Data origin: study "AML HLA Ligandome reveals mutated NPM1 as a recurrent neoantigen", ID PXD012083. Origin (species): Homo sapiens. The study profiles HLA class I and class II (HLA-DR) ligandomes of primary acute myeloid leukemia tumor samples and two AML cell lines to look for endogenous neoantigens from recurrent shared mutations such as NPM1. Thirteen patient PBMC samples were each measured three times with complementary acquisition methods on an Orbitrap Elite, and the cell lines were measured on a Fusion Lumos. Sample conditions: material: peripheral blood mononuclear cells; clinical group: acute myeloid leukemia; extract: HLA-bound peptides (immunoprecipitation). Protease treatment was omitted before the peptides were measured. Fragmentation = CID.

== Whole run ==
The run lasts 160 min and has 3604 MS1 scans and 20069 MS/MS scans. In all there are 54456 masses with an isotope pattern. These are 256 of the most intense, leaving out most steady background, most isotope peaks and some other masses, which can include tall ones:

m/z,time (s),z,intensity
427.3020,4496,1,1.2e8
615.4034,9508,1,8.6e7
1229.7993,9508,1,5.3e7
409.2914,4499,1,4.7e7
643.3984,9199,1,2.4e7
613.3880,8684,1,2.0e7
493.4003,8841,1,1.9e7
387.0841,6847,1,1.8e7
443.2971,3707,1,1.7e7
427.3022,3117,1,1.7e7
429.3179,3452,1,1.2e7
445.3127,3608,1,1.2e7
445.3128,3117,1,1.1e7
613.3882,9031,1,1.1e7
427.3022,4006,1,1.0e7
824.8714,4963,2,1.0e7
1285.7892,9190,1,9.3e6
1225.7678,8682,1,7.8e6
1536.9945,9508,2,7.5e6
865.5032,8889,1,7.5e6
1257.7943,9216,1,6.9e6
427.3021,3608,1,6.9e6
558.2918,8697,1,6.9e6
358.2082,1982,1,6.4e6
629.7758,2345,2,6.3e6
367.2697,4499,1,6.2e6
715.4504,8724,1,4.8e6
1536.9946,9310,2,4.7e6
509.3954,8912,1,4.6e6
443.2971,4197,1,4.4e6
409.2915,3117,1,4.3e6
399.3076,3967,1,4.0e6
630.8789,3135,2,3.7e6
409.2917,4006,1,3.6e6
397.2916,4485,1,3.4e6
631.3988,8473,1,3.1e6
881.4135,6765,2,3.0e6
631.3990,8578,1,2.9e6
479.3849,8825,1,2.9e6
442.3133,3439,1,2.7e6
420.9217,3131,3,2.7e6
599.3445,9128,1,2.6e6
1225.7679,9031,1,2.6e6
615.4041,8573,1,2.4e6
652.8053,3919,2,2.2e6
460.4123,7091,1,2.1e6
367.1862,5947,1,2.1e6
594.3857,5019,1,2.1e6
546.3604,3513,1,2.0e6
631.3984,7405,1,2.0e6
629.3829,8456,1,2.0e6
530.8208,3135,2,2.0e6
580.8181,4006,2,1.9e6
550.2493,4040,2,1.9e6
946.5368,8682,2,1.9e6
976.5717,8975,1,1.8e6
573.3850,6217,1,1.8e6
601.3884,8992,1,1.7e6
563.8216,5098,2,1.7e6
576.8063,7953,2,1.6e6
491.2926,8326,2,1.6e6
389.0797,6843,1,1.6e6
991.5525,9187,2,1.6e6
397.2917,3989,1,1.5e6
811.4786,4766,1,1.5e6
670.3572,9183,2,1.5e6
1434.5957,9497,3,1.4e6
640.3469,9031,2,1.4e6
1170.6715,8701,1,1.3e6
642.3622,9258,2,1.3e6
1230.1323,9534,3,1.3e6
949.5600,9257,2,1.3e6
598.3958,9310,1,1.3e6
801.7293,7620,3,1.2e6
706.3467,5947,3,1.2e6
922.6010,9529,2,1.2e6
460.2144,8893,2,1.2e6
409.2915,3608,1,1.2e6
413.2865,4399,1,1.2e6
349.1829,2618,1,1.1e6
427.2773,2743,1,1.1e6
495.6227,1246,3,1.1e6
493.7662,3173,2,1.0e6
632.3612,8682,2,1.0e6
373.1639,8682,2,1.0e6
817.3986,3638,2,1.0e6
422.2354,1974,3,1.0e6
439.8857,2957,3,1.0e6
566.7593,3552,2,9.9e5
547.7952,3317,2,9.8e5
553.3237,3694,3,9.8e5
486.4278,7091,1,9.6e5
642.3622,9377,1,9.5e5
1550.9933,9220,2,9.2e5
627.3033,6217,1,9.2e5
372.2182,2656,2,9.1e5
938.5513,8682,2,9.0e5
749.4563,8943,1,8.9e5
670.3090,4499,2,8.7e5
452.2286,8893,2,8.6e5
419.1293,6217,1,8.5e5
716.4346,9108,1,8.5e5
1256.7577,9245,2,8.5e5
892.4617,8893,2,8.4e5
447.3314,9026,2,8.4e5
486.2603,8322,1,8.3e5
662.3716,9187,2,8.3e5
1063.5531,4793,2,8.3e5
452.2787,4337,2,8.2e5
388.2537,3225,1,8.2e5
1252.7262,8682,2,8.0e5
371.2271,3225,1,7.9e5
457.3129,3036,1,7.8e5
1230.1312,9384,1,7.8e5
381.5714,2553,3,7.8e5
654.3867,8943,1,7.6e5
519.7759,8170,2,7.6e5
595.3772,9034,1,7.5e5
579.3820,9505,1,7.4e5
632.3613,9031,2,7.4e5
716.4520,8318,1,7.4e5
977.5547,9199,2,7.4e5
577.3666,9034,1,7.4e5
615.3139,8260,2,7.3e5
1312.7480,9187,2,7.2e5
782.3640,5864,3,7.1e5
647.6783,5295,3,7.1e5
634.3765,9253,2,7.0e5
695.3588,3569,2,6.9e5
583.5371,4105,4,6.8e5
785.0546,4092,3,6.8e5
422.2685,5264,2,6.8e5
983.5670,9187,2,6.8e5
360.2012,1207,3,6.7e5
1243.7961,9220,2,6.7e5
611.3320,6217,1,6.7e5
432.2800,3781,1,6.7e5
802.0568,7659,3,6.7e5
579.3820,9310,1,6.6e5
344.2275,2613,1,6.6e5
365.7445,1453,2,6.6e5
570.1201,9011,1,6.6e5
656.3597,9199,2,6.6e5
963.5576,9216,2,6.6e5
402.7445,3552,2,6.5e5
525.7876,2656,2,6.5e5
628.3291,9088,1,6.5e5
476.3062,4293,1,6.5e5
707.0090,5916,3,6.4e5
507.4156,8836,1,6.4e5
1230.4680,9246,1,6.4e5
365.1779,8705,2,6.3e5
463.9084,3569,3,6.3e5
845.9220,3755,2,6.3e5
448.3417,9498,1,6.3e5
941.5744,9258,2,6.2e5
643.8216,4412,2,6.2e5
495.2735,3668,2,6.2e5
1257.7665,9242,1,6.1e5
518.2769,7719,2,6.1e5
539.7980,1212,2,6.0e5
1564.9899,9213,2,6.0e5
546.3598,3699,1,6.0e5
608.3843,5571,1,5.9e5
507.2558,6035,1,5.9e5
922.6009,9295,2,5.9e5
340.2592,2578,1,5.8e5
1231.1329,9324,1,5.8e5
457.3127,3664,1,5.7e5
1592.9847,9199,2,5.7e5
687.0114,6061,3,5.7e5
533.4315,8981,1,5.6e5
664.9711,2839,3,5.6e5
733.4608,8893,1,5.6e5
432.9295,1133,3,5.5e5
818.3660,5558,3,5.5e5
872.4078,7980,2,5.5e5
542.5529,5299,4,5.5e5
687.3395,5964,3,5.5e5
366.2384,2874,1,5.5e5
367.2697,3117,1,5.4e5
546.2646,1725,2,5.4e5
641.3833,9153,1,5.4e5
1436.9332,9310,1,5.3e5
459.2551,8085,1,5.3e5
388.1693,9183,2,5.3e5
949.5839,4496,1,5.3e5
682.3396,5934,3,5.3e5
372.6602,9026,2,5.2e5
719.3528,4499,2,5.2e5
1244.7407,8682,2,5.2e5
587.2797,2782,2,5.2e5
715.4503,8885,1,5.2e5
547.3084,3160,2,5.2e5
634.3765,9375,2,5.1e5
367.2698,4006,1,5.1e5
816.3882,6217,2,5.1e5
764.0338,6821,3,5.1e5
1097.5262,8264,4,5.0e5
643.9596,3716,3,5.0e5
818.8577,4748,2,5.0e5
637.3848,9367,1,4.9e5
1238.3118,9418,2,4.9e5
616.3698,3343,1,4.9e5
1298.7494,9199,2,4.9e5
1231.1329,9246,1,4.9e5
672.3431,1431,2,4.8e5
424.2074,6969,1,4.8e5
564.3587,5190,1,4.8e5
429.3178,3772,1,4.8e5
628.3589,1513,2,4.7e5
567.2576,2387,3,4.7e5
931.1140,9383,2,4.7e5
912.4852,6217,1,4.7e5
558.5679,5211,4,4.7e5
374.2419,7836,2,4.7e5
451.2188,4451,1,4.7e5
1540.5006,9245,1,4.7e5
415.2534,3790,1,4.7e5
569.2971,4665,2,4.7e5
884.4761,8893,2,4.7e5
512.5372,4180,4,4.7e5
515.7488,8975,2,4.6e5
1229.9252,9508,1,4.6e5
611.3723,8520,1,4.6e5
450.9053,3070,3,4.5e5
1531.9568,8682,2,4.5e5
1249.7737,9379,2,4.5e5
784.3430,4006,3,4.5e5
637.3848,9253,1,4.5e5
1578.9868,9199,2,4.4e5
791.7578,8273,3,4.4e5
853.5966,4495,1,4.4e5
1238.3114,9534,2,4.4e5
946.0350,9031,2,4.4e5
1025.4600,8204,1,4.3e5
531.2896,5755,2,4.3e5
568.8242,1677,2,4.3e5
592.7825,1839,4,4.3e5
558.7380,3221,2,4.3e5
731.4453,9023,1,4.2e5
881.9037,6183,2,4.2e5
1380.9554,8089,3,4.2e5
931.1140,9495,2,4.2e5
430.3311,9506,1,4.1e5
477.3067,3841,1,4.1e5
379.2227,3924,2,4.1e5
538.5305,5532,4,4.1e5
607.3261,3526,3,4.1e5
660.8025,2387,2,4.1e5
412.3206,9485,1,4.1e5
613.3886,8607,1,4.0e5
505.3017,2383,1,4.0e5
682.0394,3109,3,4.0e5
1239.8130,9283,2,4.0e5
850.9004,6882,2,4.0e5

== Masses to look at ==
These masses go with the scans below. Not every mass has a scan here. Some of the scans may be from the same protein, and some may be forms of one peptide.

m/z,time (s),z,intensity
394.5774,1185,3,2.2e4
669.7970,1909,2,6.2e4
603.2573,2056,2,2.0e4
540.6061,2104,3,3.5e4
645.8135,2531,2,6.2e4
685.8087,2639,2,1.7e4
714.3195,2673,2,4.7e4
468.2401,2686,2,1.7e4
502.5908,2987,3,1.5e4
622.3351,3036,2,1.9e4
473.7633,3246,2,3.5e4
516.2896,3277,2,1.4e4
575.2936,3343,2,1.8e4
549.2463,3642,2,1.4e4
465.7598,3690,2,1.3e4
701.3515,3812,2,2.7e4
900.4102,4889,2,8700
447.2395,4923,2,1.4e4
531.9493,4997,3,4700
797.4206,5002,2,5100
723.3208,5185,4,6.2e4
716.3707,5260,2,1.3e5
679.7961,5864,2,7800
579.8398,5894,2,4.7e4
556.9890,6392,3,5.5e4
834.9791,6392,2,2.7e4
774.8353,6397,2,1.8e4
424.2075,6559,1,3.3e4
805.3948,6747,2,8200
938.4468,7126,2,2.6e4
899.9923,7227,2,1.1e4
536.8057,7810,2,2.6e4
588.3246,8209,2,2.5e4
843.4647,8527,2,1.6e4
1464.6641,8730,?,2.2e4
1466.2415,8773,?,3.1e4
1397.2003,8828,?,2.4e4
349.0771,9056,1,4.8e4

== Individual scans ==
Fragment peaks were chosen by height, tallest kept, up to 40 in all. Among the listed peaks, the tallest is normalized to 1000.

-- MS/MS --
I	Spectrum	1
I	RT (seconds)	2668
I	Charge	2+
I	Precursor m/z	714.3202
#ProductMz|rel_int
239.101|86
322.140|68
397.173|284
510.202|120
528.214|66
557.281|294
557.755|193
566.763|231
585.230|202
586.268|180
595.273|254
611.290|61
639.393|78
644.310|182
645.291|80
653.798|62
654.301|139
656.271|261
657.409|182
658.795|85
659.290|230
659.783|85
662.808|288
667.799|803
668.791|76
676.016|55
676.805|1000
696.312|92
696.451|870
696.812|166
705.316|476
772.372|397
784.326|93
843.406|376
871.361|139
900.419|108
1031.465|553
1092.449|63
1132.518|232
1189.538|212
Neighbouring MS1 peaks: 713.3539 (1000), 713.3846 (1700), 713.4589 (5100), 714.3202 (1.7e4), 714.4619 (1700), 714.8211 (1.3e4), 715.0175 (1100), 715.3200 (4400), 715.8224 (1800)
Peptide: GTNRGASQAGMTGYG, probability 0.99
From: Transgelin-2 (TAGLN2, P37802)
Peak assignments: 676.805 is b14++, 667.799 is b14-H2O++, 1031.465 is b11+, 705.316 is precursor-H2O++, 772.372 is b8+, 843.406 is b9+, 557.281 is b6+, 397.173 is y4+, 656.271 is y7+, 595.273 is b13++, 1132.518 is b12+, 566.763 is b12++, 1189.538 is b13+, 585.230 is y6+, 557.755 is b12-H2O++, 644.310 is b7+, 586.268 is b13-H2O++, 871.361 is y9+, 510.202 is y5-H2O+, 900.419 is b10+, 784.326 is y8+, 239.101 is y2+, 322.140 is int TGY, 528.214 is y5+

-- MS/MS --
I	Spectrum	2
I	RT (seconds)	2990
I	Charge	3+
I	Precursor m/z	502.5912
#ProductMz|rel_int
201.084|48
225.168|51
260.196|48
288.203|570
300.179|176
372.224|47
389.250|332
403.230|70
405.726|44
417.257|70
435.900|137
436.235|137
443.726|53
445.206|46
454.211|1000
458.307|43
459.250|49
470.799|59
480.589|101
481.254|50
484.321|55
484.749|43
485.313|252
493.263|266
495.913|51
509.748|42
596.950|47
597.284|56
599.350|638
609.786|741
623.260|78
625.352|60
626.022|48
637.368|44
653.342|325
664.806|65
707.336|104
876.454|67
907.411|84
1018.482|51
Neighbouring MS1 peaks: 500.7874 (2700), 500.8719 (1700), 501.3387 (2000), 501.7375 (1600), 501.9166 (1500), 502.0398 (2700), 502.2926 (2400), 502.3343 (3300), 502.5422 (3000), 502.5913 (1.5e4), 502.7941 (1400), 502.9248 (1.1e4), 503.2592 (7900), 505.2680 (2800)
Peptide: AEGKYKDDPVDLR, probability 0.90
From: Thyroid hormone receptor-associated protein 3 (THRAP3, Q9Y2W1)
Peak assignments: 454.211 is b8++, 609.786 is b11++, 599.350 is y5+, 288.203 is y2+, 653.342 is y11++, 300.179 is y5++, 435.900 is y11+++, 436.235 is y11+++ isotope, 907.411 is b8+, 403.230 is y3+, 201.084 is b2+, 445.206 is b8-H2O++

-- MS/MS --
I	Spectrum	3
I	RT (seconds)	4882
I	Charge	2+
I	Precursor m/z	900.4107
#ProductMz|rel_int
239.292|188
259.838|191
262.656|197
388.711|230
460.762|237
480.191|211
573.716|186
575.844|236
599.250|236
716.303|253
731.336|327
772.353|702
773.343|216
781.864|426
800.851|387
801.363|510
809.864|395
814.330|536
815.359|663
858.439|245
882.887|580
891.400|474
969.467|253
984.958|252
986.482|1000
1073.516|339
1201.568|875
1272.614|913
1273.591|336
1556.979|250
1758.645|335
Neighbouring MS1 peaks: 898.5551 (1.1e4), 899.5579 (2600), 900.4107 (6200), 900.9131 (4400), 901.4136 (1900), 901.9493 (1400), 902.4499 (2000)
Peptide: GLQMGTNRGASQAGMTGY, probability 0.90
From: Transgelin-2 (TAGLN2, P37802)
Peak assignments: 986.482 is b10+, 1272.614 is b13+, 1201.568 is b12+, 772.353 is b16-H2O++, 815.359 is y16++, 814.330 is y8+, 801.363 is b17-NH3++, 891.400 is precursor-H2O++, 809.864 is b17++, 1073.516 is b11+, 969.467 is b10-NH3+, 858.439 is b8+, 599.250 is y6+

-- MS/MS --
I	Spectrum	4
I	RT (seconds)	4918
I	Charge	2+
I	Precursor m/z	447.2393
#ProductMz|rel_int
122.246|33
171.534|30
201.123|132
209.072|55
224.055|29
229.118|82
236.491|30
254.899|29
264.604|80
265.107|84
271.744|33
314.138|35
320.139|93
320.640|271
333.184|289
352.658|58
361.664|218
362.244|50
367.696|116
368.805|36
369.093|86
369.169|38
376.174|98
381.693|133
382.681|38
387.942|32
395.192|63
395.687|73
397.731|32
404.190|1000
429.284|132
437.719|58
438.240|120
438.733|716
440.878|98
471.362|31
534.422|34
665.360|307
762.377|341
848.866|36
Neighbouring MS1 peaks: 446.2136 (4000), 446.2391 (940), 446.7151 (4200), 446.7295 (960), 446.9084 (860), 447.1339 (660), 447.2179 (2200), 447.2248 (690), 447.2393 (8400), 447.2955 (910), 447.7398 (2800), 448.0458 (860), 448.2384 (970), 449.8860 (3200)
Peptide: unknown

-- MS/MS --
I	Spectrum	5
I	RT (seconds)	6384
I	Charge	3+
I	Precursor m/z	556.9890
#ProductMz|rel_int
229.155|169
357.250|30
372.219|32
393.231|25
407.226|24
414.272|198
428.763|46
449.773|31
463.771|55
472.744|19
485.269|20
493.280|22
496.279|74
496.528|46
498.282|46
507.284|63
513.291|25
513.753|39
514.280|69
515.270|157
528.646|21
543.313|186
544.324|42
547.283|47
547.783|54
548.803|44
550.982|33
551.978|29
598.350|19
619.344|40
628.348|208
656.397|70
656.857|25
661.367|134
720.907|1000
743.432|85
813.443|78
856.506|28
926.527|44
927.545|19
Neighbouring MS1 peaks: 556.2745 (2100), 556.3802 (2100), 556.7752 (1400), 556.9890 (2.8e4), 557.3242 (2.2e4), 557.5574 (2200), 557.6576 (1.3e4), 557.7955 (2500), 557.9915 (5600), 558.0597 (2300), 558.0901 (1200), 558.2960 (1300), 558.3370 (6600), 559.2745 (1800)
Peptide: AEKLGGSAVISLEGKPL, probability 0.90
From: Cofilin-1 (CFL1, P23528)
Peak assignments: 720.907 is b15++, 628.348 is b13++, 414.272 is y4+, 543.313 is y5+, 229.155 is y2+, 743.432 is y7+, 813.443 is b9+, 656.397 is y6+, 507.284 is b11++, 463.771 is b10++, 498.282 is b11-H2O++, 428.763 is y8++, 926.527 is b10+, 619.344 is b13-H2O++, 550.982 is precursor-H2O+++, 372.219 is y7++, 357.250 is y3+, 856.506 is y8+, 656.857 is b14++, 407.226 is b9++

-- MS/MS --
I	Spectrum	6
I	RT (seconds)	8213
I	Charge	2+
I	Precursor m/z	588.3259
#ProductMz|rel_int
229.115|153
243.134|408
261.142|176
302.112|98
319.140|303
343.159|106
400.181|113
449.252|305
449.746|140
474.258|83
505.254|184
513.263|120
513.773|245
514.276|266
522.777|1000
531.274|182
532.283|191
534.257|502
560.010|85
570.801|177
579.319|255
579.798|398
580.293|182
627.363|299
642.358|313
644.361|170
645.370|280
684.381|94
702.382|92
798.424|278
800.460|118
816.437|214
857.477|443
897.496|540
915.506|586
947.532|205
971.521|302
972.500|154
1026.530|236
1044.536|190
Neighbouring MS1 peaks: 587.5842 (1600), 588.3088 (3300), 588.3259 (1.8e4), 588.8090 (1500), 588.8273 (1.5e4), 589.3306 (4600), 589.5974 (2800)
Peptide: EVFRIGNVEI, probability 0.99
From: Replication protein A 32 kDa subunit (RPA2, P15927)
Peak assignments: 522.777 is b9++, 915.506 is b8+, 897.496 is b8-H2O+, 243.134 is y2-H2O+, 449.252 is b8-H2O++, 627.363 is b5-H2O+, 645.370 is b5+, 798.424 is b7-H2O+, 514.276 is b4-H2O+, 579.319 is precursor-H2O++, 513.773 is b9-H2O++, 1026.530 is b9-H2O+, 816.437 is b7+, 947.532 is y8+, 532.283 is b4+, 1044.536 is b9+, 531.274 is y5+, 261.142 is y2+, 644.361 is y6+, 229.115 is b2+, 449.746 is b8-NH3++, 513.263 is y5-H2O+, 800.460 is y7+, 400.181 is int GNVE, 343.159 is int NVE, 684.381 is b6-H2O+, 702.382 is b6+, 474.258 is y4+

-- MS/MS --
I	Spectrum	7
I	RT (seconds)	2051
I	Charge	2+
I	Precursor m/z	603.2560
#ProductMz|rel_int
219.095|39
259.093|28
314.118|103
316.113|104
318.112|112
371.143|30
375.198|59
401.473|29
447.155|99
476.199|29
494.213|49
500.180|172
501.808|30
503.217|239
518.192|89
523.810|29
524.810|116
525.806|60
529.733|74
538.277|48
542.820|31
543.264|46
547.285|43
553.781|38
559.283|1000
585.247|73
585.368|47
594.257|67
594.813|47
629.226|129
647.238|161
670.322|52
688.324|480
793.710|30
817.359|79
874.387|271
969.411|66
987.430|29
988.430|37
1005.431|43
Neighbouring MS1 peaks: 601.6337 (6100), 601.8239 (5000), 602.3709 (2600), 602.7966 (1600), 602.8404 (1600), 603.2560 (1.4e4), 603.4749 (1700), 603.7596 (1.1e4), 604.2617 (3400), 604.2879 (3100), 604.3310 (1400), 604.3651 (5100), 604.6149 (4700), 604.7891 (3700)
Peptide: EAMGEEPSRAE, probability 0.99
From: Intercellular adhesion molecule 3 (ICAM3, P32942)
Peak assignments: 559.283 is y5+, 688.324 is y6+, 874.387 is y8+, 503.217 is y9++, 500.180 is b5-H2O+, 647.238 is b6+, 629.226 is b6-H2O+, 318.112 is int MGE, 316.113 is int GEE, 314.118 is b3-H2O+, 447.155 is int MGEE, 518.192 is b5+, 817.359 is y7+, 529.733 is b10++, 594.257 is precursor-H2O++, 969.411 is b9-H2O+, 375.198 is y3+, 670.322 is y6-H2O+, 494.213 is b9++, 1005.431 is y9+, 219.095 is y2+, 371.143 is b4-H2O+, 987.430 is b9+, 259.093 is int EE

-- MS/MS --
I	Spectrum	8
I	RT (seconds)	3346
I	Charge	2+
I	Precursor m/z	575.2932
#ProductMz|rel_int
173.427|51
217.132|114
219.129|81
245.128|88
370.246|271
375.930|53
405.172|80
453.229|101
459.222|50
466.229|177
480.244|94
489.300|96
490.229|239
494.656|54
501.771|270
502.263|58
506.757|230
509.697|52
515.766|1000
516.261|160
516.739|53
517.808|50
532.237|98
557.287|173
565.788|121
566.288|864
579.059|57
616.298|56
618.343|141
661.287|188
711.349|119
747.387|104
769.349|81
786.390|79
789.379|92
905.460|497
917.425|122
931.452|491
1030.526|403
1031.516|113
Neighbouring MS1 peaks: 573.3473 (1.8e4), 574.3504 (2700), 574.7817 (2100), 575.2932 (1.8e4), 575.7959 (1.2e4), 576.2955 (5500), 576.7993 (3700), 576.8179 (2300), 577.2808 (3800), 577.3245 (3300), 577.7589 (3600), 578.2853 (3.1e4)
Peptide: MLSAEEKAAVT, probability 0.99
From: Hemoglobin fetal subunit beta (P02081, Bos taurus) (or a close relative), a common contaminant
Peak assignments: 515.766 is b10++, 566.288 is precursor-H2O++, 905.460 is y9+, 931.452 is b9+, 1030.526 is b10+, 370.246 is int KAAV, 506.757 is b10-H2O++, 661.287 is b6+, 466.229 is b9++, 618.343 is y6+, 747.387 is y7+, 453.229 is y9++, 532.237 is b5+, 489.300 is y5+, 789.379 is b7+, 245.128 is b2+

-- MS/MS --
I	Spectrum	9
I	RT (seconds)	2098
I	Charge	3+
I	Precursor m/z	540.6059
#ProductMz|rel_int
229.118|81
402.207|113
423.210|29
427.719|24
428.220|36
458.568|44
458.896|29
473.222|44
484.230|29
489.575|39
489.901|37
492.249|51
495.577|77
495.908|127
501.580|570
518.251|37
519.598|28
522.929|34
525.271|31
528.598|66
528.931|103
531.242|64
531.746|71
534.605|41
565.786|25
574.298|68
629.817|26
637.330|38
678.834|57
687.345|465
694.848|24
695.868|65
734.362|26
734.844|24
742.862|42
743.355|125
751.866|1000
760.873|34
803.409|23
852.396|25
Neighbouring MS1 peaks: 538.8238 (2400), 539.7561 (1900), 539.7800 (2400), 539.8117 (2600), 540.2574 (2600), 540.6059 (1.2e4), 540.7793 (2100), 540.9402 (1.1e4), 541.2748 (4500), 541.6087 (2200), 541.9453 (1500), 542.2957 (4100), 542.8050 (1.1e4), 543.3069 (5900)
Peptide: NDMKVRKSSTPEEV, probability 0.90
From: Cofilin-1 (CFL1, P23528)
Peak assignments: 751.866 is b13++, 687.345 is b12++, 743.355 is b13-NH3++, 229.118 is y2-H2O+, 574.298 is b10++, 695.868 is y12++, 678.834 is b12-NH3++, 473.222 is y4+, 742.862 is b13-H2O++, 534.605 is precursor-H2O+++, 565.786 is b10-NH3++

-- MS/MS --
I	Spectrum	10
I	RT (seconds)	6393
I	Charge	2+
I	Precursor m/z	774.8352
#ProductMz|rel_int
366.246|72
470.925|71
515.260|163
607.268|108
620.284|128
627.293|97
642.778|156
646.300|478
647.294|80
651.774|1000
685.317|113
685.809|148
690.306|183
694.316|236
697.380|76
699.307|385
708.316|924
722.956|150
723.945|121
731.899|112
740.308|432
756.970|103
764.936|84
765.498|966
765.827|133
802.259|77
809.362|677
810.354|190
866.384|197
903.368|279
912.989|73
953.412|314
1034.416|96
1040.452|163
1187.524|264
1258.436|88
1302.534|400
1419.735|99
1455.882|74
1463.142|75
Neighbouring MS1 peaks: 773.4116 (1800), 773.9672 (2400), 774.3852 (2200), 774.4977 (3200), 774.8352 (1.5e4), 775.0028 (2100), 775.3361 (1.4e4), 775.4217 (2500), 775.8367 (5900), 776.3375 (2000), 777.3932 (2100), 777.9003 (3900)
Peptide: RSAAEMYGSSFDLD, probability 0.99
From: Heterogeneous nuclear ribonucleoprotein C-like 1 (HNRNPCL1, O60812) (or a close relative)
Peak assignments: 651.774 is b12++, 708.316 is b13++, 809.362 is b7+, 646.300 is b6+, 740.308 is y7+, 1302.534 is b12+, 699.307 is b13-H2O++, 953.412 is b9+, 903.368 is y8+, 1187.524 is b11+, 866.384 is b8+, 1040.452 is b10+, 515.260 is b5+, 642.778 is b12-H2O++, 765.827 is precursor-H2O++, 1034.416 is y9+

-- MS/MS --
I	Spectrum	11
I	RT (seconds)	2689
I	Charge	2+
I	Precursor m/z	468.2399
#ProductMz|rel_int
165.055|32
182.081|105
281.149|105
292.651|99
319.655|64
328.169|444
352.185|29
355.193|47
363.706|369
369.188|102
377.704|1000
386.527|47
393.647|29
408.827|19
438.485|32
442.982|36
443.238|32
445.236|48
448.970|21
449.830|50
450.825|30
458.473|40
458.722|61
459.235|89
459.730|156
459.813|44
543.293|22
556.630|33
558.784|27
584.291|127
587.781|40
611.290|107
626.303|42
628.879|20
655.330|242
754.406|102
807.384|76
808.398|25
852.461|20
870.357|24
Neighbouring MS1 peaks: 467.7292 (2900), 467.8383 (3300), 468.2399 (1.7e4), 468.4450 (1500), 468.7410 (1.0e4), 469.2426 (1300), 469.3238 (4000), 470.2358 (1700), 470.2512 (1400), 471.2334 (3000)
Peptide: KGNFHAVY, probability 0.95
From: Protein S100-A8 (S100A8, P05109)
Peak assignments: 377.704 is b7++, 328.169 is b6++, 655.330 is b6+, 459.730 is precursor-NH3++, 584.291 is b5+, 281.149 is y2+, 182.081 is y1+, 754.406 is b7+, 369.188 is b7-NH3++, 292.651 is b5++, 459.235 is precursor-H2O++, 807.384 is y7+, 319.655 is b6-NH3++, 352.185 is y3+

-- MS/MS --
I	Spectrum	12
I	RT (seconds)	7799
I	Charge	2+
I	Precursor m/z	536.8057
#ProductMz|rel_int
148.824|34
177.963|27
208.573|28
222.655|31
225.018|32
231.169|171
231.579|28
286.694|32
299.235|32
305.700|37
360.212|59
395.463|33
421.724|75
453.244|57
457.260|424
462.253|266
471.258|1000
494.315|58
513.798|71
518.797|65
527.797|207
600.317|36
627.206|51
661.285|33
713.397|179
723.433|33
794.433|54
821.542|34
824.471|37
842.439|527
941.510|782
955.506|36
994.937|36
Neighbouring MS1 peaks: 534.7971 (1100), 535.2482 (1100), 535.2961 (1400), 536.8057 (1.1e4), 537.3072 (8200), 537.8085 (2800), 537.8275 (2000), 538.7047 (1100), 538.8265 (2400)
Peptide: FTTHILEVI, probability 0.98
From: Replication protein A 32 kDa subunit (RPA2, P15927)
Peak assignments: 471.258 is b8++, 941.510 is b8+, 842.439 is b7+, 462.253 is b8-H2O++, 527.797 is precursor-H2O++, 713.397 is b6+, 231.169 is y2+, 421.724 is b7++, 360.212 is y3+, 453.244 is int TTHI, 600.317 is b5+, 723.433 is y6+

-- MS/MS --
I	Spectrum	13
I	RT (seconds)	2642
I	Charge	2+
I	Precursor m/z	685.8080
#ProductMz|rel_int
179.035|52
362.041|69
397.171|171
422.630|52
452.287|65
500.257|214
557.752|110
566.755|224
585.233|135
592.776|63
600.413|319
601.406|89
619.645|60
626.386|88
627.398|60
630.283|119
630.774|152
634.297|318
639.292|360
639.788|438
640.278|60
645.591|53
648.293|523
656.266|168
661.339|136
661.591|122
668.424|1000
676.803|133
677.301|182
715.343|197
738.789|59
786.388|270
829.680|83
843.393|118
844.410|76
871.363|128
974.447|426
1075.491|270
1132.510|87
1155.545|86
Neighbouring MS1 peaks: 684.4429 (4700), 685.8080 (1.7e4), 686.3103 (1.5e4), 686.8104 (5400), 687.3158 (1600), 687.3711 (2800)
Compared with scan 1, the neutral mass is about 57.02 Da lighter. Recurring here: scan 1's y4+, y6+, y7+ and y9+. Moved by the same mass: scan 1's b6+ to 500.257 (b5+ here), b8+ to 715.343 (b7+ here), b9+ to 786.388 (b8+ here), b10+ to 843.393 (b9+ here), b11+ to 974.447 (b10+ here).
Peptide: TNRGASQAGMTGYG, probability 0.99
From: Transgelin-2 (TAGLN2, P37802)
Peak assignments: 648.293 is b13++, 639.788 is b13-NH3++, 974.447 is b10+, 639.292 is b13-H2O++, 1075.491 is b11+, 786.388 is b8+, 566.755 is b12++, 500.257 is b5+, 715.343 is b7+, 677.301 is precursor-NH3++, 397.171 is y4+, 656.266 is y7+, 585.233 is y6+, 676.803 is precursor-H2O++, 871.363 is y9+, 843.393 is b9+, 557.752 is b12-H2O++, 1132.510 is b12+

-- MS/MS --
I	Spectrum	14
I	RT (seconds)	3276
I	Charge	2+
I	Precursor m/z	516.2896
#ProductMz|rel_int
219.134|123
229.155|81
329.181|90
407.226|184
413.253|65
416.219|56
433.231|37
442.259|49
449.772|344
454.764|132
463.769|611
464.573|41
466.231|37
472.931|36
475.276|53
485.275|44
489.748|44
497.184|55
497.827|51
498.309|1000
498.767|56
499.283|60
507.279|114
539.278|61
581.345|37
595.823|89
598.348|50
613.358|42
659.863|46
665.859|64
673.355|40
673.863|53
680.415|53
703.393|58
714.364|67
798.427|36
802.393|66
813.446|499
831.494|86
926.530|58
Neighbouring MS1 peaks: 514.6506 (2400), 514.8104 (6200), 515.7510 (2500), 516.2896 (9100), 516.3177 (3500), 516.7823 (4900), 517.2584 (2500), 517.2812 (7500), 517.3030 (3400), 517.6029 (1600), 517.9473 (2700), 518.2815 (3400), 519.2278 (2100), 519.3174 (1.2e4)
Compared with scan 5, this peptide measures about 637.38 Da lighter. Recurring here: that scan's b9+, b9++, b10+ and b10++.
Peptide: AEKLGGSAVIS, probability 0.99
From: Cofilin-1 (CFL1, P23528)
Peak assignments: 463.769 is b10++, 813.446 is b9+, 407.226 is b9++, 454.764 is b10-H2O++, 219.134 is y2+, 507.279 is precursor-H2O++, 329.181 is b3+, 831.494 is y9+, 539.278 is b6-NH3+, 499.283 is b5+, 703.393 is y8+, 926.530 is b10+

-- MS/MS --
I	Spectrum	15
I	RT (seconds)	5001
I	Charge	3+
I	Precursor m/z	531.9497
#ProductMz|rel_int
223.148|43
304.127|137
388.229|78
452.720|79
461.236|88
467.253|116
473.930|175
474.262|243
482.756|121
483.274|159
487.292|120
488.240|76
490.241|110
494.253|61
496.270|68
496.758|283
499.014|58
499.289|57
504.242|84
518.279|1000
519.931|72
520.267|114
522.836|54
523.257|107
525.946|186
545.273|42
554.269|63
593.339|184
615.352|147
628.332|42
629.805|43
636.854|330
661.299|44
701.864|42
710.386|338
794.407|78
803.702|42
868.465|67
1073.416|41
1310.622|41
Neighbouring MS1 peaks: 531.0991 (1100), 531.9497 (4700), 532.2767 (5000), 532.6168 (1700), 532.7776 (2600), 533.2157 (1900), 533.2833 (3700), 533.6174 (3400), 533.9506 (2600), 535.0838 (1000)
Peptide: SSFSITREAQVNVR, probability 0.90
From: Thyroid hormone receptor-associated protein 3 (THRAP3, Q9Y2W1)
Peak assignments: 710.386 is y12++, 636.854 is y11++, 525.946 is precursor-H2O+++, 593.339 is y10++, 615.352 is y5+, 304.127 is b3-H2O+, 487.292 is y4+, 490.241 is b9++, 504.242 is b5-H2O+, 388.229 is y3+, 554.269 is b10++, 545.273 is b10-H2O++, 628.332 is y11-NH3++, 701.864 is b13-NH3++

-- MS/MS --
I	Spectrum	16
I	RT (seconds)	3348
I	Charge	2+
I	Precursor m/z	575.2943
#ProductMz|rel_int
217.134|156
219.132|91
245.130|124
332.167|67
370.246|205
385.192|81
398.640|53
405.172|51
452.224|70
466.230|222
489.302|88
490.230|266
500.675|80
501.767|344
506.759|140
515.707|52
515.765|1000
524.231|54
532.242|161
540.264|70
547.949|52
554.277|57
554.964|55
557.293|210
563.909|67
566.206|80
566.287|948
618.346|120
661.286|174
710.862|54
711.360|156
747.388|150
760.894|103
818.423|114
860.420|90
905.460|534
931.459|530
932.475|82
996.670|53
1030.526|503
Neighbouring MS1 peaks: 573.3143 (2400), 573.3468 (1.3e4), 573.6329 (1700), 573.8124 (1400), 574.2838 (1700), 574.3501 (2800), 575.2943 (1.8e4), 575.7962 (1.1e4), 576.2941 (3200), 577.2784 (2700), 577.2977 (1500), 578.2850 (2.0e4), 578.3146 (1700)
The same precursor as scan 8 and at about the same time. The peaks in common include scan 8's b9+, b9++, b10+, b10++, y5+, y6+, y7+ and y9+.
Peptide: MLSAEEKAAVT, probability 0.99
From: Hemoglobin fetal subunit beta (P02081, Bos taurus) (or a close relative), a common contaminant
Peak assignments: 515.765 is b10++, 566.287 is precursor-H2O++, 905.460 is y9+, 931.459 is b9+, 1030.526 is b10+, 466.230 is b9++, 370.246 is int KAAV, 661.286 is b6+, 532.242 is b5+, 217.134 is a2+, 747.388 is y7+, 506.759 is b10-H2O++, 245.130 is b2+, 618.346 is y6+, 818.423 is y8+, 219.132 is y2+, 860.420 is b8+, 489.302 is y5+, 385.192 is b4-H2O+, 332.167 is b3+

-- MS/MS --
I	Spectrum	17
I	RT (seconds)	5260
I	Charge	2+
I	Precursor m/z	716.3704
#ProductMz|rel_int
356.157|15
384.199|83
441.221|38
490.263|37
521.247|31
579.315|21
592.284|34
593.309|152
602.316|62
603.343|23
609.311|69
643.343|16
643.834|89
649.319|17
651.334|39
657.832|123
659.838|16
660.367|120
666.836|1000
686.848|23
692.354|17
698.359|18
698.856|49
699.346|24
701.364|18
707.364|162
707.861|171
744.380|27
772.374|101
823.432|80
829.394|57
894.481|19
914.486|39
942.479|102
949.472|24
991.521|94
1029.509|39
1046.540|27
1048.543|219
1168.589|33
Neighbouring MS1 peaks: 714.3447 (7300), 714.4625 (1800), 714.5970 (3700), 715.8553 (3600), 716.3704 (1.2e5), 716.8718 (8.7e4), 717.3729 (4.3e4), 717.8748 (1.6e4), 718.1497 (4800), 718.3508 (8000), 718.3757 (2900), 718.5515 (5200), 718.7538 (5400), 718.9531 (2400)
Peptide: (ac)-ANRGPAYGLSREV, probability 0.99
From: Transgelin-2 (TAGLN2, P37802)
Peak assignments: 1048.543 is y10+, 707.861 is precursor-NH3++, 707.364 is precursor-H2O++, 593.309 is b11++, 657.832 is b12++, 660.367 is y6+, 942.479 is b9+, 772.374 is b7+, 991.521 is y9+, 384.199 is b3+, 823.432 is y7+, 609.311 is b6+, 829.394 is b8+, 651.334 is y12-NH3++, 1029.509 is b10+, 914.486 is a9+, 441.221 is b4+, 490.263 is y4+, 592.284 is b6-NH3+, 1168.589 is b11-NH3+, 521.247 is b5-NH3+, 744.380 is a7+, 603.343 is y5+, 649.319 is b12-NH3++, 643.343 is y6-NH3+

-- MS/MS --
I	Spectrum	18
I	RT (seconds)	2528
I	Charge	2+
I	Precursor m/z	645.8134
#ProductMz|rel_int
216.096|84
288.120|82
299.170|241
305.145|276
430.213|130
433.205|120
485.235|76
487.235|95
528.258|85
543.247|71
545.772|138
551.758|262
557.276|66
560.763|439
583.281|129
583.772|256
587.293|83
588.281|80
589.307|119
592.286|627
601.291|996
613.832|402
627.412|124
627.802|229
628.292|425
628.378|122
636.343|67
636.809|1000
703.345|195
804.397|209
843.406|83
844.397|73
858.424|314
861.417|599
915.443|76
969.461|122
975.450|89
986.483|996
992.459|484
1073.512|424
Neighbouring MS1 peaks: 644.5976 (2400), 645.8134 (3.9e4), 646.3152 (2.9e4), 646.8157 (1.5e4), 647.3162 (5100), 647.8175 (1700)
Relative to scan 3, this peptide measures about 509.19 Da lighter. Shared peaks include scan 3's b8+, b10+ and b11+. Shifted by that mass, divided by the ion's charge: that scan's y16++ to 560.763 (y11++ here).
Peptide: GLQMGTNRGASQA, probability 0.99
From: Transgelin-2 (TAGLN2, P37802)
Peak assignments: 636.809 is precursor-H2O++, 601.291 is b12++, 986.483 is b10+, 592.286 is b12-H2O++, 861.417 is y9+, 992.459 is y10+, 560.763 is y11++, 1073.512 is b11+, 858.424 is b8+, 305.145 is y3+, 551.758 is y11-H2O++, 299.170 is b3+, 804.397 is y8+, 703.345 is y7+, 430.213 is b4+, 969.461 is b10-NH3+, 433.205 is y5+, 589.307 is y6+, 487.235 is b5+, 528.258 is b11-H2O++, 216.096 is int TN, 843.406 is y9-H2O+, 288.120 is y3-NH3+, 588.281 is b6+, 915.443 is b9+, 485.235 is b10-NH3++, 844.397 is y9-NH3+

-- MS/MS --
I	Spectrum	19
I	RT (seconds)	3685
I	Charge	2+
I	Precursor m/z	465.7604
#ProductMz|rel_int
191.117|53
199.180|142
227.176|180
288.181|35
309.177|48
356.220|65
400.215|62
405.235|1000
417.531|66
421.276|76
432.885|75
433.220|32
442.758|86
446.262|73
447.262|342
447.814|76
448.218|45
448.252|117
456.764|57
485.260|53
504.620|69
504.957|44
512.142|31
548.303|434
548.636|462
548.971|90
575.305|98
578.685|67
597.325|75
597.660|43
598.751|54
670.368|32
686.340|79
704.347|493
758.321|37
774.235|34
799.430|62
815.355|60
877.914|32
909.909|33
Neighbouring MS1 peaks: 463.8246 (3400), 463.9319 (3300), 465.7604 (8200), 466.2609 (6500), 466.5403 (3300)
Peptide: ILEEGKEI, probability 0.90
From: Cofilin-1 (CFL1, P23528)
Peak assignments: 704.347 is y6+, 227.176 is b2+, 199.180 is a2+, 575.305 is y5+, 686.340 is y6-H2O+, 446.262 is y4+, 356.220 is b3+, 400.215 is b7++, 799.430 is b7+, 485.260 is b4+

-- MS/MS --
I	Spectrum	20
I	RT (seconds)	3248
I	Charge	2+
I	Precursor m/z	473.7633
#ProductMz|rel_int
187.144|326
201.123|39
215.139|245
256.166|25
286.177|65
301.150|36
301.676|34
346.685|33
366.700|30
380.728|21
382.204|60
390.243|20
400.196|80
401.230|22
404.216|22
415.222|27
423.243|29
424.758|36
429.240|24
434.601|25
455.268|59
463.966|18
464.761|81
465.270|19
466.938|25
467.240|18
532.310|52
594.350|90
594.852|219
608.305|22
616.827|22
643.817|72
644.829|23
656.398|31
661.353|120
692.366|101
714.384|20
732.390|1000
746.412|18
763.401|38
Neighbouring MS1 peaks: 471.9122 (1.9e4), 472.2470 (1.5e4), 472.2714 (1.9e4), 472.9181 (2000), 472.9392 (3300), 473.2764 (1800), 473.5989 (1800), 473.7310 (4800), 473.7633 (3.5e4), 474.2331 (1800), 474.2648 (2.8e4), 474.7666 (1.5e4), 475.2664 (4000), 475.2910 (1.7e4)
Peptide: TLAEKLGGSA, probability 0.99
From: Cofilin-1 (CFL1, P23528)
Peak assignments: 732.390 is y8+, 187.144 is a2+, 215.139 is b2+, 661.353 is y7+, 464.761 is precursor-H2O++, 286.177 is b3+, 532.310 is y6+, 656.398 is b6+, 366.700 is y8++, 423.243 is y9++, 415.222 is b4+, 429.240 is b9++, 404.216 is y5+, 714.384 is y8-H2O+

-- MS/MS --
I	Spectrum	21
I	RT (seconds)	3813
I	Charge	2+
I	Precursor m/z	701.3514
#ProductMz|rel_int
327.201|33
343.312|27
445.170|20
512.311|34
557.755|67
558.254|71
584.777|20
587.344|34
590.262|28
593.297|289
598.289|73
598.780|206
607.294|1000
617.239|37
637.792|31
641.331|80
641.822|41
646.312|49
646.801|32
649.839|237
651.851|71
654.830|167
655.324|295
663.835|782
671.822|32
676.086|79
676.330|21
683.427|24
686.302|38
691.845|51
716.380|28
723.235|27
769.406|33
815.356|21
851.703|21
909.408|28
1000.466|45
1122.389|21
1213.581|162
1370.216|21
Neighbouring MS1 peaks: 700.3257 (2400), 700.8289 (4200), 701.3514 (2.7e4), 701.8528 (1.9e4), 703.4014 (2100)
Peptide: SDNQLQEGKNVIG, probability 0.99
From: Transgelin-2 (TAGLN2, P37802)
Peak assignments: 607.294 is b11++, 663.835 is b12++, 655.324 is b12-NH3++, 598.780 is b11-NH3++, 654.830 is b12-H2O++, 1213.581 is b11+, 598.289 is b11-H2O++, 558.254 is b5+, 557.755 is b10++, 1000.466 is b9+, 686.302 is b6+, 587.344 is y6+, 327.201 is int NVI, 716.380 is y7+, 815.356 is b7+, 445.170 is b4+

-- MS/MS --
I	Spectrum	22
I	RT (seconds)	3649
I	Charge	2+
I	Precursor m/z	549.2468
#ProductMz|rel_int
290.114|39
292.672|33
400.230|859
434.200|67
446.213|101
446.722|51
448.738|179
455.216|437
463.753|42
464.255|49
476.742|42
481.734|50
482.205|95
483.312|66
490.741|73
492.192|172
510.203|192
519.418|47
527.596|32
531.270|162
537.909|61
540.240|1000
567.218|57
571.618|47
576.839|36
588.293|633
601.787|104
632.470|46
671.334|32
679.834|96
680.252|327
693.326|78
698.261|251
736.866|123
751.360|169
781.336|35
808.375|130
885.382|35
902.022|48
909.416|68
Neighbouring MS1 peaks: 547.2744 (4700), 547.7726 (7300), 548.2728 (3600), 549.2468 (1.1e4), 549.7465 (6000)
Peptide: GMTGYGMPRQ, probability 0.99
From: Transgelin-2 (TAGLN2, P37802) (or a close relative)
Peak assignments: 540.240 is precursor-H2O++, 400.230 is y3+, 588.293 is y5+, 455.216 is y8++, 680.252 is b7-H2O+, 698.261 is b7+, 510.203 is b5+, 492.192 is b5-H2O+, 751.360 is y6+, 531.270 is y4+, 808.375 is y7+, 446.213 is y8-H2O++, 482.205 is a5+, 909.416 is y8+, 567.218 is b6+, 290.114 is b3+

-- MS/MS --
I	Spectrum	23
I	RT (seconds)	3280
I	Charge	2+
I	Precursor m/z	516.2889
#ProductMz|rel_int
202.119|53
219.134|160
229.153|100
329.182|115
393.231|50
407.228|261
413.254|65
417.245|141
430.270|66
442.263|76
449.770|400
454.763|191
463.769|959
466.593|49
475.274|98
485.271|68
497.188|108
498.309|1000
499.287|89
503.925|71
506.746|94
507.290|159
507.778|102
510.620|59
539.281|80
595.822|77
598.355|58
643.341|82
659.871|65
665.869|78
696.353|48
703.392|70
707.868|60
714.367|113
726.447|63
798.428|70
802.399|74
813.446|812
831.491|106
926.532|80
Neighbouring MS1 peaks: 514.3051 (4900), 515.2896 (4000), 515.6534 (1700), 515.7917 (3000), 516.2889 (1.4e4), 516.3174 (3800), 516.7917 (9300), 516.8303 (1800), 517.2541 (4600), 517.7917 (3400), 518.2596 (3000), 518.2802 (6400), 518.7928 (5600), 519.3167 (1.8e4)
The same precursor as scan 14 and at about the same time. The peaks in common include that scan's b5+, b9+, b9++, b10+, b10++, y2+, y8+ and y9+.
Peptide: AEKLGGSAVIS, probability 0.99
From: Cofilin-1 (CFL1, P23528)
Peak assignments: 463.769 is b10++, 813.446 is b9+, 407.228 is b9++, 454.763 is b10-H2O++, 219.134 is y2+, 507.290 is precursor-H2O++, 329.182 is b3+, 831.491 is y9+, 507.778 is precursor-NH3++, 499.287 is b5+, 643.341 is b7+, 926.532 is b10+, 539.281 is b6-NH3+, 442.263 is b4+, 703.392 is y8+

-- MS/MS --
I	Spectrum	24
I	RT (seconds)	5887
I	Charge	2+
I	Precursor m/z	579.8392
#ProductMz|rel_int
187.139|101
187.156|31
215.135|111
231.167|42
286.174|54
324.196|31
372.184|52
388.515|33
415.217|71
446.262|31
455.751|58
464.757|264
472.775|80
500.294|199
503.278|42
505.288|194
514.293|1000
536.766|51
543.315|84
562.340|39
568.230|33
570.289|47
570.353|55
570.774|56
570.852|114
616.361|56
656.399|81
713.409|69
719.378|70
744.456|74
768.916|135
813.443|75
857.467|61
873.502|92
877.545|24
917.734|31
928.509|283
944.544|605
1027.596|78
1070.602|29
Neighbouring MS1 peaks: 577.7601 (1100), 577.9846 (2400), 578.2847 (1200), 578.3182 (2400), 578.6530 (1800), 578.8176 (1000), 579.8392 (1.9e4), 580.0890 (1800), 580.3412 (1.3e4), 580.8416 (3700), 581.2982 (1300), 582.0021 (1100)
Relative to scan 20, the neutral mass is about 212.15 Da heavier. The peaks in common include that scan's b2+, b3+, b4+ and b6+. Shifted by that mass, divided by the ion's charge: scan 20's y5+ to 616.361 (y7+ here), y6+ to 744.456 (y8+ here), y7+ to 873.502 (y9+ here), y8+ to 944.544 (y10+ here), y8++ to 472.775 (y10++ here).
Peptide: TLAEKLGGSAVI, probability 0.99
From: Cofilin-1 (CFL1, P23528)
Peak assignments: 514.293 is b11++, 944.544 is y10+, 928.509 is b10+, 464.757 is b10++, 505.288 is b11-H2O++, 215.135 is b2+, 873.502 is y9+, 543.315 is b5+, 656.399 is b6+, 472.775 is y10++, 1027.596 is b11+, 744.456 is y8+, 415.217 is b4+, 713.409 is b7+, 857.467 is b9+, 455.751 is b10-H2O++, 616.361 is y7+, 286.174 is b3+, 231.167 is y2+, 503.278 is y6+, 446.262 is y5+

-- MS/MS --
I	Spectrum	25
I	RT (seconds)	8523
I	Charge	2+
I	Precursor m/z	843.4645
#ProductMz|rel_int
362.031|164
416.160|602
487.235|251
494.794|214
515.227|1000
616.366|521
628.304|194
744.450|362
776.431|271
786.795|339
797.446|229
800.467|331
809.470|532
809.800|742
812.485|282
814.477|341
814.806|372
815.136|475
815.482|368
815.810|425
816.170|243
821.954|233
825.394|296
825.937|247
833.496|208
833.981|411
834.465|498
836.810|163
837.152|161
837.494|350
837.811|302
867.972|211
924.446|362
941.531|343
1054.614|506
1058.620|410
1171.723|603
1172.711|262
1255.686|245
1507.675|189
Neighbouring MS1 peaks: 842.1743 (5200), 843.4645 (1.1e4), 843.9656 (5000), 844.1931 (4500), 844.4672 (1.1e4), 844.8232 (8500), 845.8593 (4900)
Peptide: (ac)-MQNVINTVKGKALEV, probability 0.90
From: Ubiquitin-like-conjugating enzyme ATG3 (ATG3, Q9NT62)
Peak assignments: 515.227 is b4+, 416.160 is b3+, 616.366 is y6+, 834.465 is precursor-H2O++, 1058.620 is y10+, 744.450 is y7+, 924.446 is b8-H2O+, 825.394 is b7-H2O+, 487.235 is a4+, 1255.686 is b11+, 628.304 is b5+

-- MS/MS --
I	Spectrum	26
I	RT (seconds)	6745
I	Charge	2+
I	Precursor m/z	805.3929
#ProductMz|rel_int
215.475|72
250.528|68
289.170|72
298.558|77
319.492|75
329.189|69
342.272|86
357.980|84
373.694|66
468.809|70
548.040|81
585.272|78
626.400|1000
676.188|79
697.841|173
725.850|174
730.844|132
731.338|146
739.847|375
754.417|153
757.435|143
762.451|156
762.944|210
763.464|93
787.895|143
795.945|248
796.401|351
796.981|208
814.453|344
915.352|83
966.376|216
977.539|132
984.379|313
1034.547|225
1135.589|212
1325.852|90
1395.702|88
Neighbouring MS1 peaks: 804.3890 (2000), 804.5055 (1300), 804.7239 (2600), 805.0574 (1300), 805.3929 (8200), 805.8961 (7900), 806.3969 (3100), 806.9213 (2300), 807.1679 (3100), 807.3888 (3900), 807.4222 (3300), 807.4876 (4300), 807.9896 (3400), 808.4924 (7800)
Peptide: SQAGMTGYGMPRQIL, probability 0.99
From: Transgelin-2 (TAGLN2, P37802)
Peak assignments: 626.400 is y5+, 739.847 is b14++, 796.401 is precursor-H2O++, 814.453 is y7+, 984.379 is b10+, 1034.547 is y9+, 966.376 is b10-H2O+, 1135.589 is y10+, 697.841 is y13++, 731.338 is b14-NH3++, 757.435 is y6+, 977.539 is y8+, 730.844 is b14-H2O++

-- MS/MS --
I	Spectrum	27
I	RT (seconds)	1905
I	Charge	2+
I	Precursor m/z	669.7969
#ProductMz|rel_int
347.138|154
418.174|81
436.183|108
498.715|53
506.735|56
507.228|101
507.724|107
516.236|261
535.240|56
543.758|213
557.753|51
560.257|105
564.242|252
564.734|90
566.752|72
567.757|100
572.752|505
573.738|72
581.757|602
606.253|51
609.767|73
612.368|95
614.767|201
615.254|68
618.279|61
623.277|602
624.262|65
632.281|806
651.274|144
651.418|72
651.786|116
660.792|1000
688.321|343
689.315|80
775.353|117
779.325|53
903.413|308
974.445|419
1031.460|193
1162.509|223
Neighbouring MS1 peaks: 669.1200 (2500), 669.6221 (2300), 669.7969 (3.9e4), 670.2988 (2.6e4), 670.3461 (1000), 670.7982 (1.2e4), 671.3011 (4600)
Peptide: MGTNRGASQAGMTG, probability 0.99
From: Transgelin-2 (TAGLN2, P37802)
Peak assignments: 660.792 is precursor-H2O++, 632.281 is b13++, 581.757 is b12++, 623.277 is b13-H2O++, 572.752 is b12-H2O++, 974.445 is b10+, 688.321 is b7+, 903.413 is b9+, 516.236 is b11++, 564.242 is y6+, 1162.509 is b12+, 1031.460 is b11+, 347.138 is y4-H2O+, 651.274 is y7+, 775.353 is b8+, 436.183 is y5+, 507.724 is b11-NH3++, 560.257 is b5+, 507.228 is b11-H2O++, 418.174 is y5-H2O+, 566.752 is y12-H2O++, 779.325 is y9+

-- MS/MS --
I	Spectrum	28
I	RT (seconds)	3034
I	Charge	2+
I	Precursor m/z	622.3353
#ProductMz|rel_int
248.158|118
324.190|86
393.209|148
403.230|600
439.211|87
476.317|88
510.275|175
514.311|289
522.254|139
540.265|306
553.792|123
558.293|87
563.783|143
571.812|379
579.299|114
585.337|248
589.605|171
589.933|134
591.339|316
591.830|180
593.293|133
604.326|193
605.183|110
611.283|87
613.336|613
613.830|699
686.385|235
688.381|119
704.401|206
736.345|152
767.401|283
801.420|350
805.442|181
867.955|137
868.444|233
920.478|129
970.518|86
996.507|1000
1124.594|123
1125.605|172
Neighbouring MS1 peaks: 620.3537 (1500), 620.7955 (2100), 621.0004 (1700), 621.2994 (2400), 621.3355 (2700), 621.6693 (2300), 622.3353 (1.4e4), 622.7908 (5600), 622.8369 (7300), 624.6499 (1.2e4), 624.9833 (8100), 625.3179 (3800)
Peptide: (pyro)-QLVDTARTQKT, probability 0.99
From: Eukaryotic translation initiation factor 3 subunit D (EIF3D, O15371)
Peak assignments: 996.507 is b9+, 613.830 is precursor-NH3++, 613.336 is precursor-H2O++, 403.230 is y7++, 540.265 is b5+, 767.401 is b7+, 686.385 is y6-H2O+, 868.444 is b8+, 704.401 is y6+, 805.442 is y7+, 510.275 is y9++, 522.254 is b5-H2O+, 593.293 is b6-H2O+, 920.478 is y8+, 553.792 is b10-H2O++, 1124.594 is b10+, 248.158 is y2+, 439.211 is b4+, 558.293 is y10-NH3++, 324.190 is b3+

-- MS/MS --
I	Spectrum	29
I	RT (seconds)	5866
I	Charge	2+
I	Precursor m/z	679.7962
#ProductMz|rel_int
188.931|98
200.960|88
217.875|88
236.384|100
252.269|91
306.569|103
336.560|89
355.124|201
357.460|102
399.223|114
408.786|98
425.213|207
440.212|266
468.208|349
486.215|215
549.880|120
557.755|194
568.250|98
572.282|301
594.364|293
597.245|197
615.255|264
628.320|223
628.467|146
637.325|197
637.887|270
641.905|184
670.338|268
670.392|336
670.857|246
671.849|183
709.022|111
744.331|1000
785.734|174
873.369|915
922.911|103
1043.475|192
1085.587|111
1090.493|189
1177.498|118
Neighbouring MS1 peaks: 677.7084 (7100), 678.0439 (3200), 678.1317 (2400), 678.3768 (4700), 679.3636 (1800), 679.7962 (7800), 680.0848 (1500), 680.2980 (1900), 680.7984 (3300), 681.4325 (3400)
Peptide: EDAGLEGDFRSY, probability 0.99
From: Tyrosine-protein kinase Fgr (FGR, P09769)
Peak assignments: 744.331 is y6+, 873.369 is y7+, 468.208 is b5-H2O+, 572.282 is y4+, 615.255 is b6+, 486.215 is b5+, 425.213 is y3+, 355.124 is b4-H2O+, 597.245 is b6-H2O+, 557.755 is y10++, 1043.475 is y9+, 1090.493 is b10+, 1177.498 is b11+

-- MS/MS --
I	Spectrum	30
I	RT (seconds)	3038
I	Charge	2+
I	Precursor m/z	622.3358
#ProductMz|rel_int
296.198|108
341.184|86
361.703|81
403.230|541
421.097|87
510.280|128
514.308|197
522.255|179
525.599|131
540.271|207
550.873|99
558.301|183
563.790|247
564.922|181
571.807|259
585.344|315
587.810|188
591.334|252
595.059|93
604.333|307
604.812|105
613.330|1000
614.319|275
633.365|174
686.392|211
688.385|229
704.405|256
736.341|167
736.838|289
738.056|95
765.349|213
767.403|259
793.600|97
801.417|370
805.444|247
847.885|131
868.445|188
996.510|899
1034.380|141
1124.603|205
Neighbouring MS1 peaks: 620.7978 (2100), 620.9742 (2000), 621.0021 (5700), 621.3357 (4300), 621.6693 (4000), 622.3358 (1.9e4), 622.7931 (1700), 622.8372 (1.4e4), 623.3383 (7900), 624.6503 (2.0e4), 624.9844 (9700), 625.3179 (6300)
Same precursor as scan 28 and at about the same time. The peaks in common include scan 28's b7+, b8+, b9+, b10+, y6+, y7+, y7++ and y9++.
Peptide: (pyro)-QLVDTARTQKT, probability 0.99
From: Eukaryotic translation initiation factor 3 subunit D (EIF3D, O15371)
Peak assignments: 613.330 is precursor-H2O++, 996.510 is b9+, 403.230 is y7++, 767.403 is b7+, 704.405 is y6+, 805.444 is y7+, 686.392 is y6-H2O+, 540.271 is b5+, 1124.603 is b10+, 514.308 is int RTQK, 868.445 is b8+, 558.301 is y10-NH3++, 522.255 is b5-H2O+, 633.365 is y5+, 510.280 is y9++, 296.198 is a3+

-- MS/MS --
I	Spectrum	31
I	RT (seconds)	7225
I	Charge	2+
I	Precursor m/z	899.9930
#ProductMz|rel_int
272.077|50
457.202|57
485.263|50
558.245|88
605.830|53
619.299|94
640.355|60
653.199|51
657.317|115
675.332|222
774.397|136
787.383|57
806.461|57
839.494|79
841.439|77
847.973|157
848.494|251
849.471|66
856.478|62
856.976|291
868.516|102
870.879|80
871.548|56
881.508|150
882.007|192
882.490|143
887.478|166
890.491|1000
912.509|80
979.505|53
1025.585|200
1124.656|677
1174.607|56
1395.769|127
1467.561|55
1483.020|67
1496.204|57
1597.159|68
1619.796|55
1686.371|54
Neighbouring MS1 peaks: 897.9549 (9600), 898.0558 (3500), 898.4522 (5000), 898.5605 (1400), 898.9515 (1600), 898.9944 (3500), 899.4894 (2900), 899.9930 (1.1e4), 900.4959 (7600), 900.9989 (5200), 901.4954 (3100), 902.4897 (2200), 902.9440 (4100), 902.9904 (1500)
Peptide: ILEEGKEILVGDVGQTV, probability 0.90
From: Cofilin-1 (CFL1, P23528)
Peak assignments: 1124.656 is b10+, 675.332 is y7+, 1025.585 is b9+, 887.478 is y9+, 774.397 is y8+, 1395.769 is b13+, 657.317 is y7-H2O+, 912.509 is b8+, 841.439 is b16++, 485.263 is b4+

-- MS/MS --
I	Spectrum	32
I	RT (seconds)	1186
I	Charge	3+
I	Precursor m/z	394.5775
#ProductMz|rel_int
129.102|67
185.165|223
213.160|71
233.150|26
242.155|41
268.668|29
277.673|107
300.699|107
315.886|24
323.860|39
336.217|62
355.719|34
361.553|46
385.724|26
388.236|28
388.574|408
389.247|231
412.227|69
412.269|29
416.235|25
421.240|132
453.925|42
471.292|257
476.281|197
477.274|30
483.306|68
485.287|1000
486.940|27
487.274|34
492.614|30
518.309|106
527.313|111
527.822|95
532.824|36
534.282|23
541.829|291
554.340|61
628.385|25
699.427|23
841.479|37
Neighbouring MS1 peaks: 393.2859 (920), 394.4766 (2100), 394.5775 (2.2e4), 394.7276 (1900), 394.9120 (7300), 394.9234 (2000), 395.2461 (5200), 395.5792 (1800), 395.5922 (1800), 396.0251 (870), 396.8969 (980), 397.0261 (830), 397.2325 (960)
Peptide: VIKMGVAAHKK, probability 0.99
From: Protein S100-A8 (S100A8, P05109)
Peak assignments: 485.287 is y9++, 388.574 is precursor-H2O+++, 541.829 is y10++, 185.165 is a2+, 421.240 is y8++, 277.673 is y5++, 518.309 is b10++, 213.160 is b2+, 483.306 is y4+, 129.102 is y1-H2O+, 554.340 is y5+, 361.553 is y10+++, 242.155 is y4++, 323.860 is y9+++, 841.479 is y8+, 355.719 is y7++, 412.269 is y3+, 416.235 is int KMGV, 628.385 is b6+, 699.427 is b7+

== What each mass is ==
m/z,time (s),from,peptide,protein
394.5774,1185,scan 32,VIKMGVAAHKK,S100A8
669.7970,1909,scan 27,MGTNRGASQAGMTG,TAGLN2
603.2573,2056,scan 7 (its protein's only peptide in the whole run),EAMGEEPSRAE,ICAM3 (rests on one peptide)
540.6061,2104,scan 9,NDMKVRKSSTPEEV,CFL1
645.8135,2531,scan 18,GLQMGTNRGASQA,TAGLN2
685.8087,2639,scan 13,TNRGASQAGMTGYG,TAGLN2
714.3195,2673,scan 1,GTNRGASQAGMTGYG,TAGLN2
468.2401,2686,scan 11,KGNFHAVY,S100A8
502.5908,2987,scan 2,AEGKYKDDPVDLR,THRAP3
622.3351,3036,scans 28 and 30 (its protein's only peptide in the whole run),(pyro)-QLVDTARTQKT,EIF3D (rests on one peptide)
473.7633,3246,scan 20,TLAEKLGGSA,CFL1
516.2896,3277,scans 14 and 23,AEKLGGSAVIS,CFL1
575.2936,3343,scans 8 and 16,MLSAEEKAAVT,"Hemoglobin fetal subunit beta (P02081) of Bos taurus (or a close relative), a contaminant"
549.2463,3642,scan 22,GMTGYGMPRQ,TAGLN2 (or a close relative)
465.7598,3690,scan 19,ILEEGKEI,CFL1
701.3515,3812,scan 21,SDNQLQEGKNVIG,TAGLN2
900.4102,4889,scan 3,GLQMGTNRGASQAGMTGY,TAGLN2
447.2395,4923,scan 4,unassigned,-
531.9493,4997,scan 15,SSFSITREAQVNVR,THRAP3
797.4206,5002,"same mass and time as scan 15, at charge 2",SSFSITREAQVNVR,THRAP3
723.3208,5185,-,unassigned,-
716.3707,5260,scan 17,(ac)-ANRGPAYGLSREV,TAGLN2
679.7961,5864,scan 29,EDAGLEGDFRSY,FGR
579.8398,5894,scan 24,TLAEKLGGSAVI,CFL1
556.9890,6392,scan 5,AEKLGGSAVISLEGKPL,CFL1
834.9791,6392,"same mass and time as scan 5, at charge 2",AEKLGGSAVISLEGKPL,CFL1
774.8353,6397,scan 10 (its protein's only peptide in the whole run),RSAAEMYGSSFDLD,HNRNPCL1 (or a close relative) (rests on one peptide)
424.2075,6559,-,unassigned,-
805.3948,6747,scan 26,SQAGMTGYGMPRQIL,TAGLN2
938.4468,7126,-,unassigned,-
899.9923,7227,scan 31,ILEEGKEILVGDVGQTV,CFL1
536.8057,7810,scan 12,FTTHILEVI,RPA2
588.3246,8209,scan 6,EVFRIGNVEI,RPA2
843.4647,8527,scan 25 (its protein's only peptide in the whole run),(ac)-MQNVINTVKGKALEV,ATG3 (rests on one peptide)
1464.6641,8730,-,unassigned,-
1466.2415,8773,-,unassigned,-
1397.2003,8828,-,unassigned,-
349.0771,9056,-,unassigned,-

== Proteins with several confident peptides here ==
- Scans 1, 3, 13, 17, 18, 21, 22, 26 and 27: 9 peptides of Transgelin-2 (TAGLN2, P37802). These scans cover residues 2-14 and 163-199 of its 199 residues. 1 of the peptides could also come from a close relative.
- Scans 2 and 15: 2 peptides of Thyroid hormone receptor-associated protein 3 (THRAP3, Q9Y2W1). These scans cover residues 559-572 and 706-718 of its 955 residues.
- Scans 5, 9, 14, 19, 20, 23, 24 and 31: 7 peptides of Cofilin-1 (CFL1, P23528). These scans cover residues 16-29, 48-64 and 148-166 of its 166 residues.
- Scans 6 and 12: 2 peptides of Replication protein A 32 kDa subunit (RPA2, P15927). These scans cover residues 62-71 and 155-163 of its 270 residues.
- Scans 11 and 32: 2 peptides of Protein S100-A8 (S100A8, P05109). These scans cover residues 23-30 and 75-85 of its 93 residues.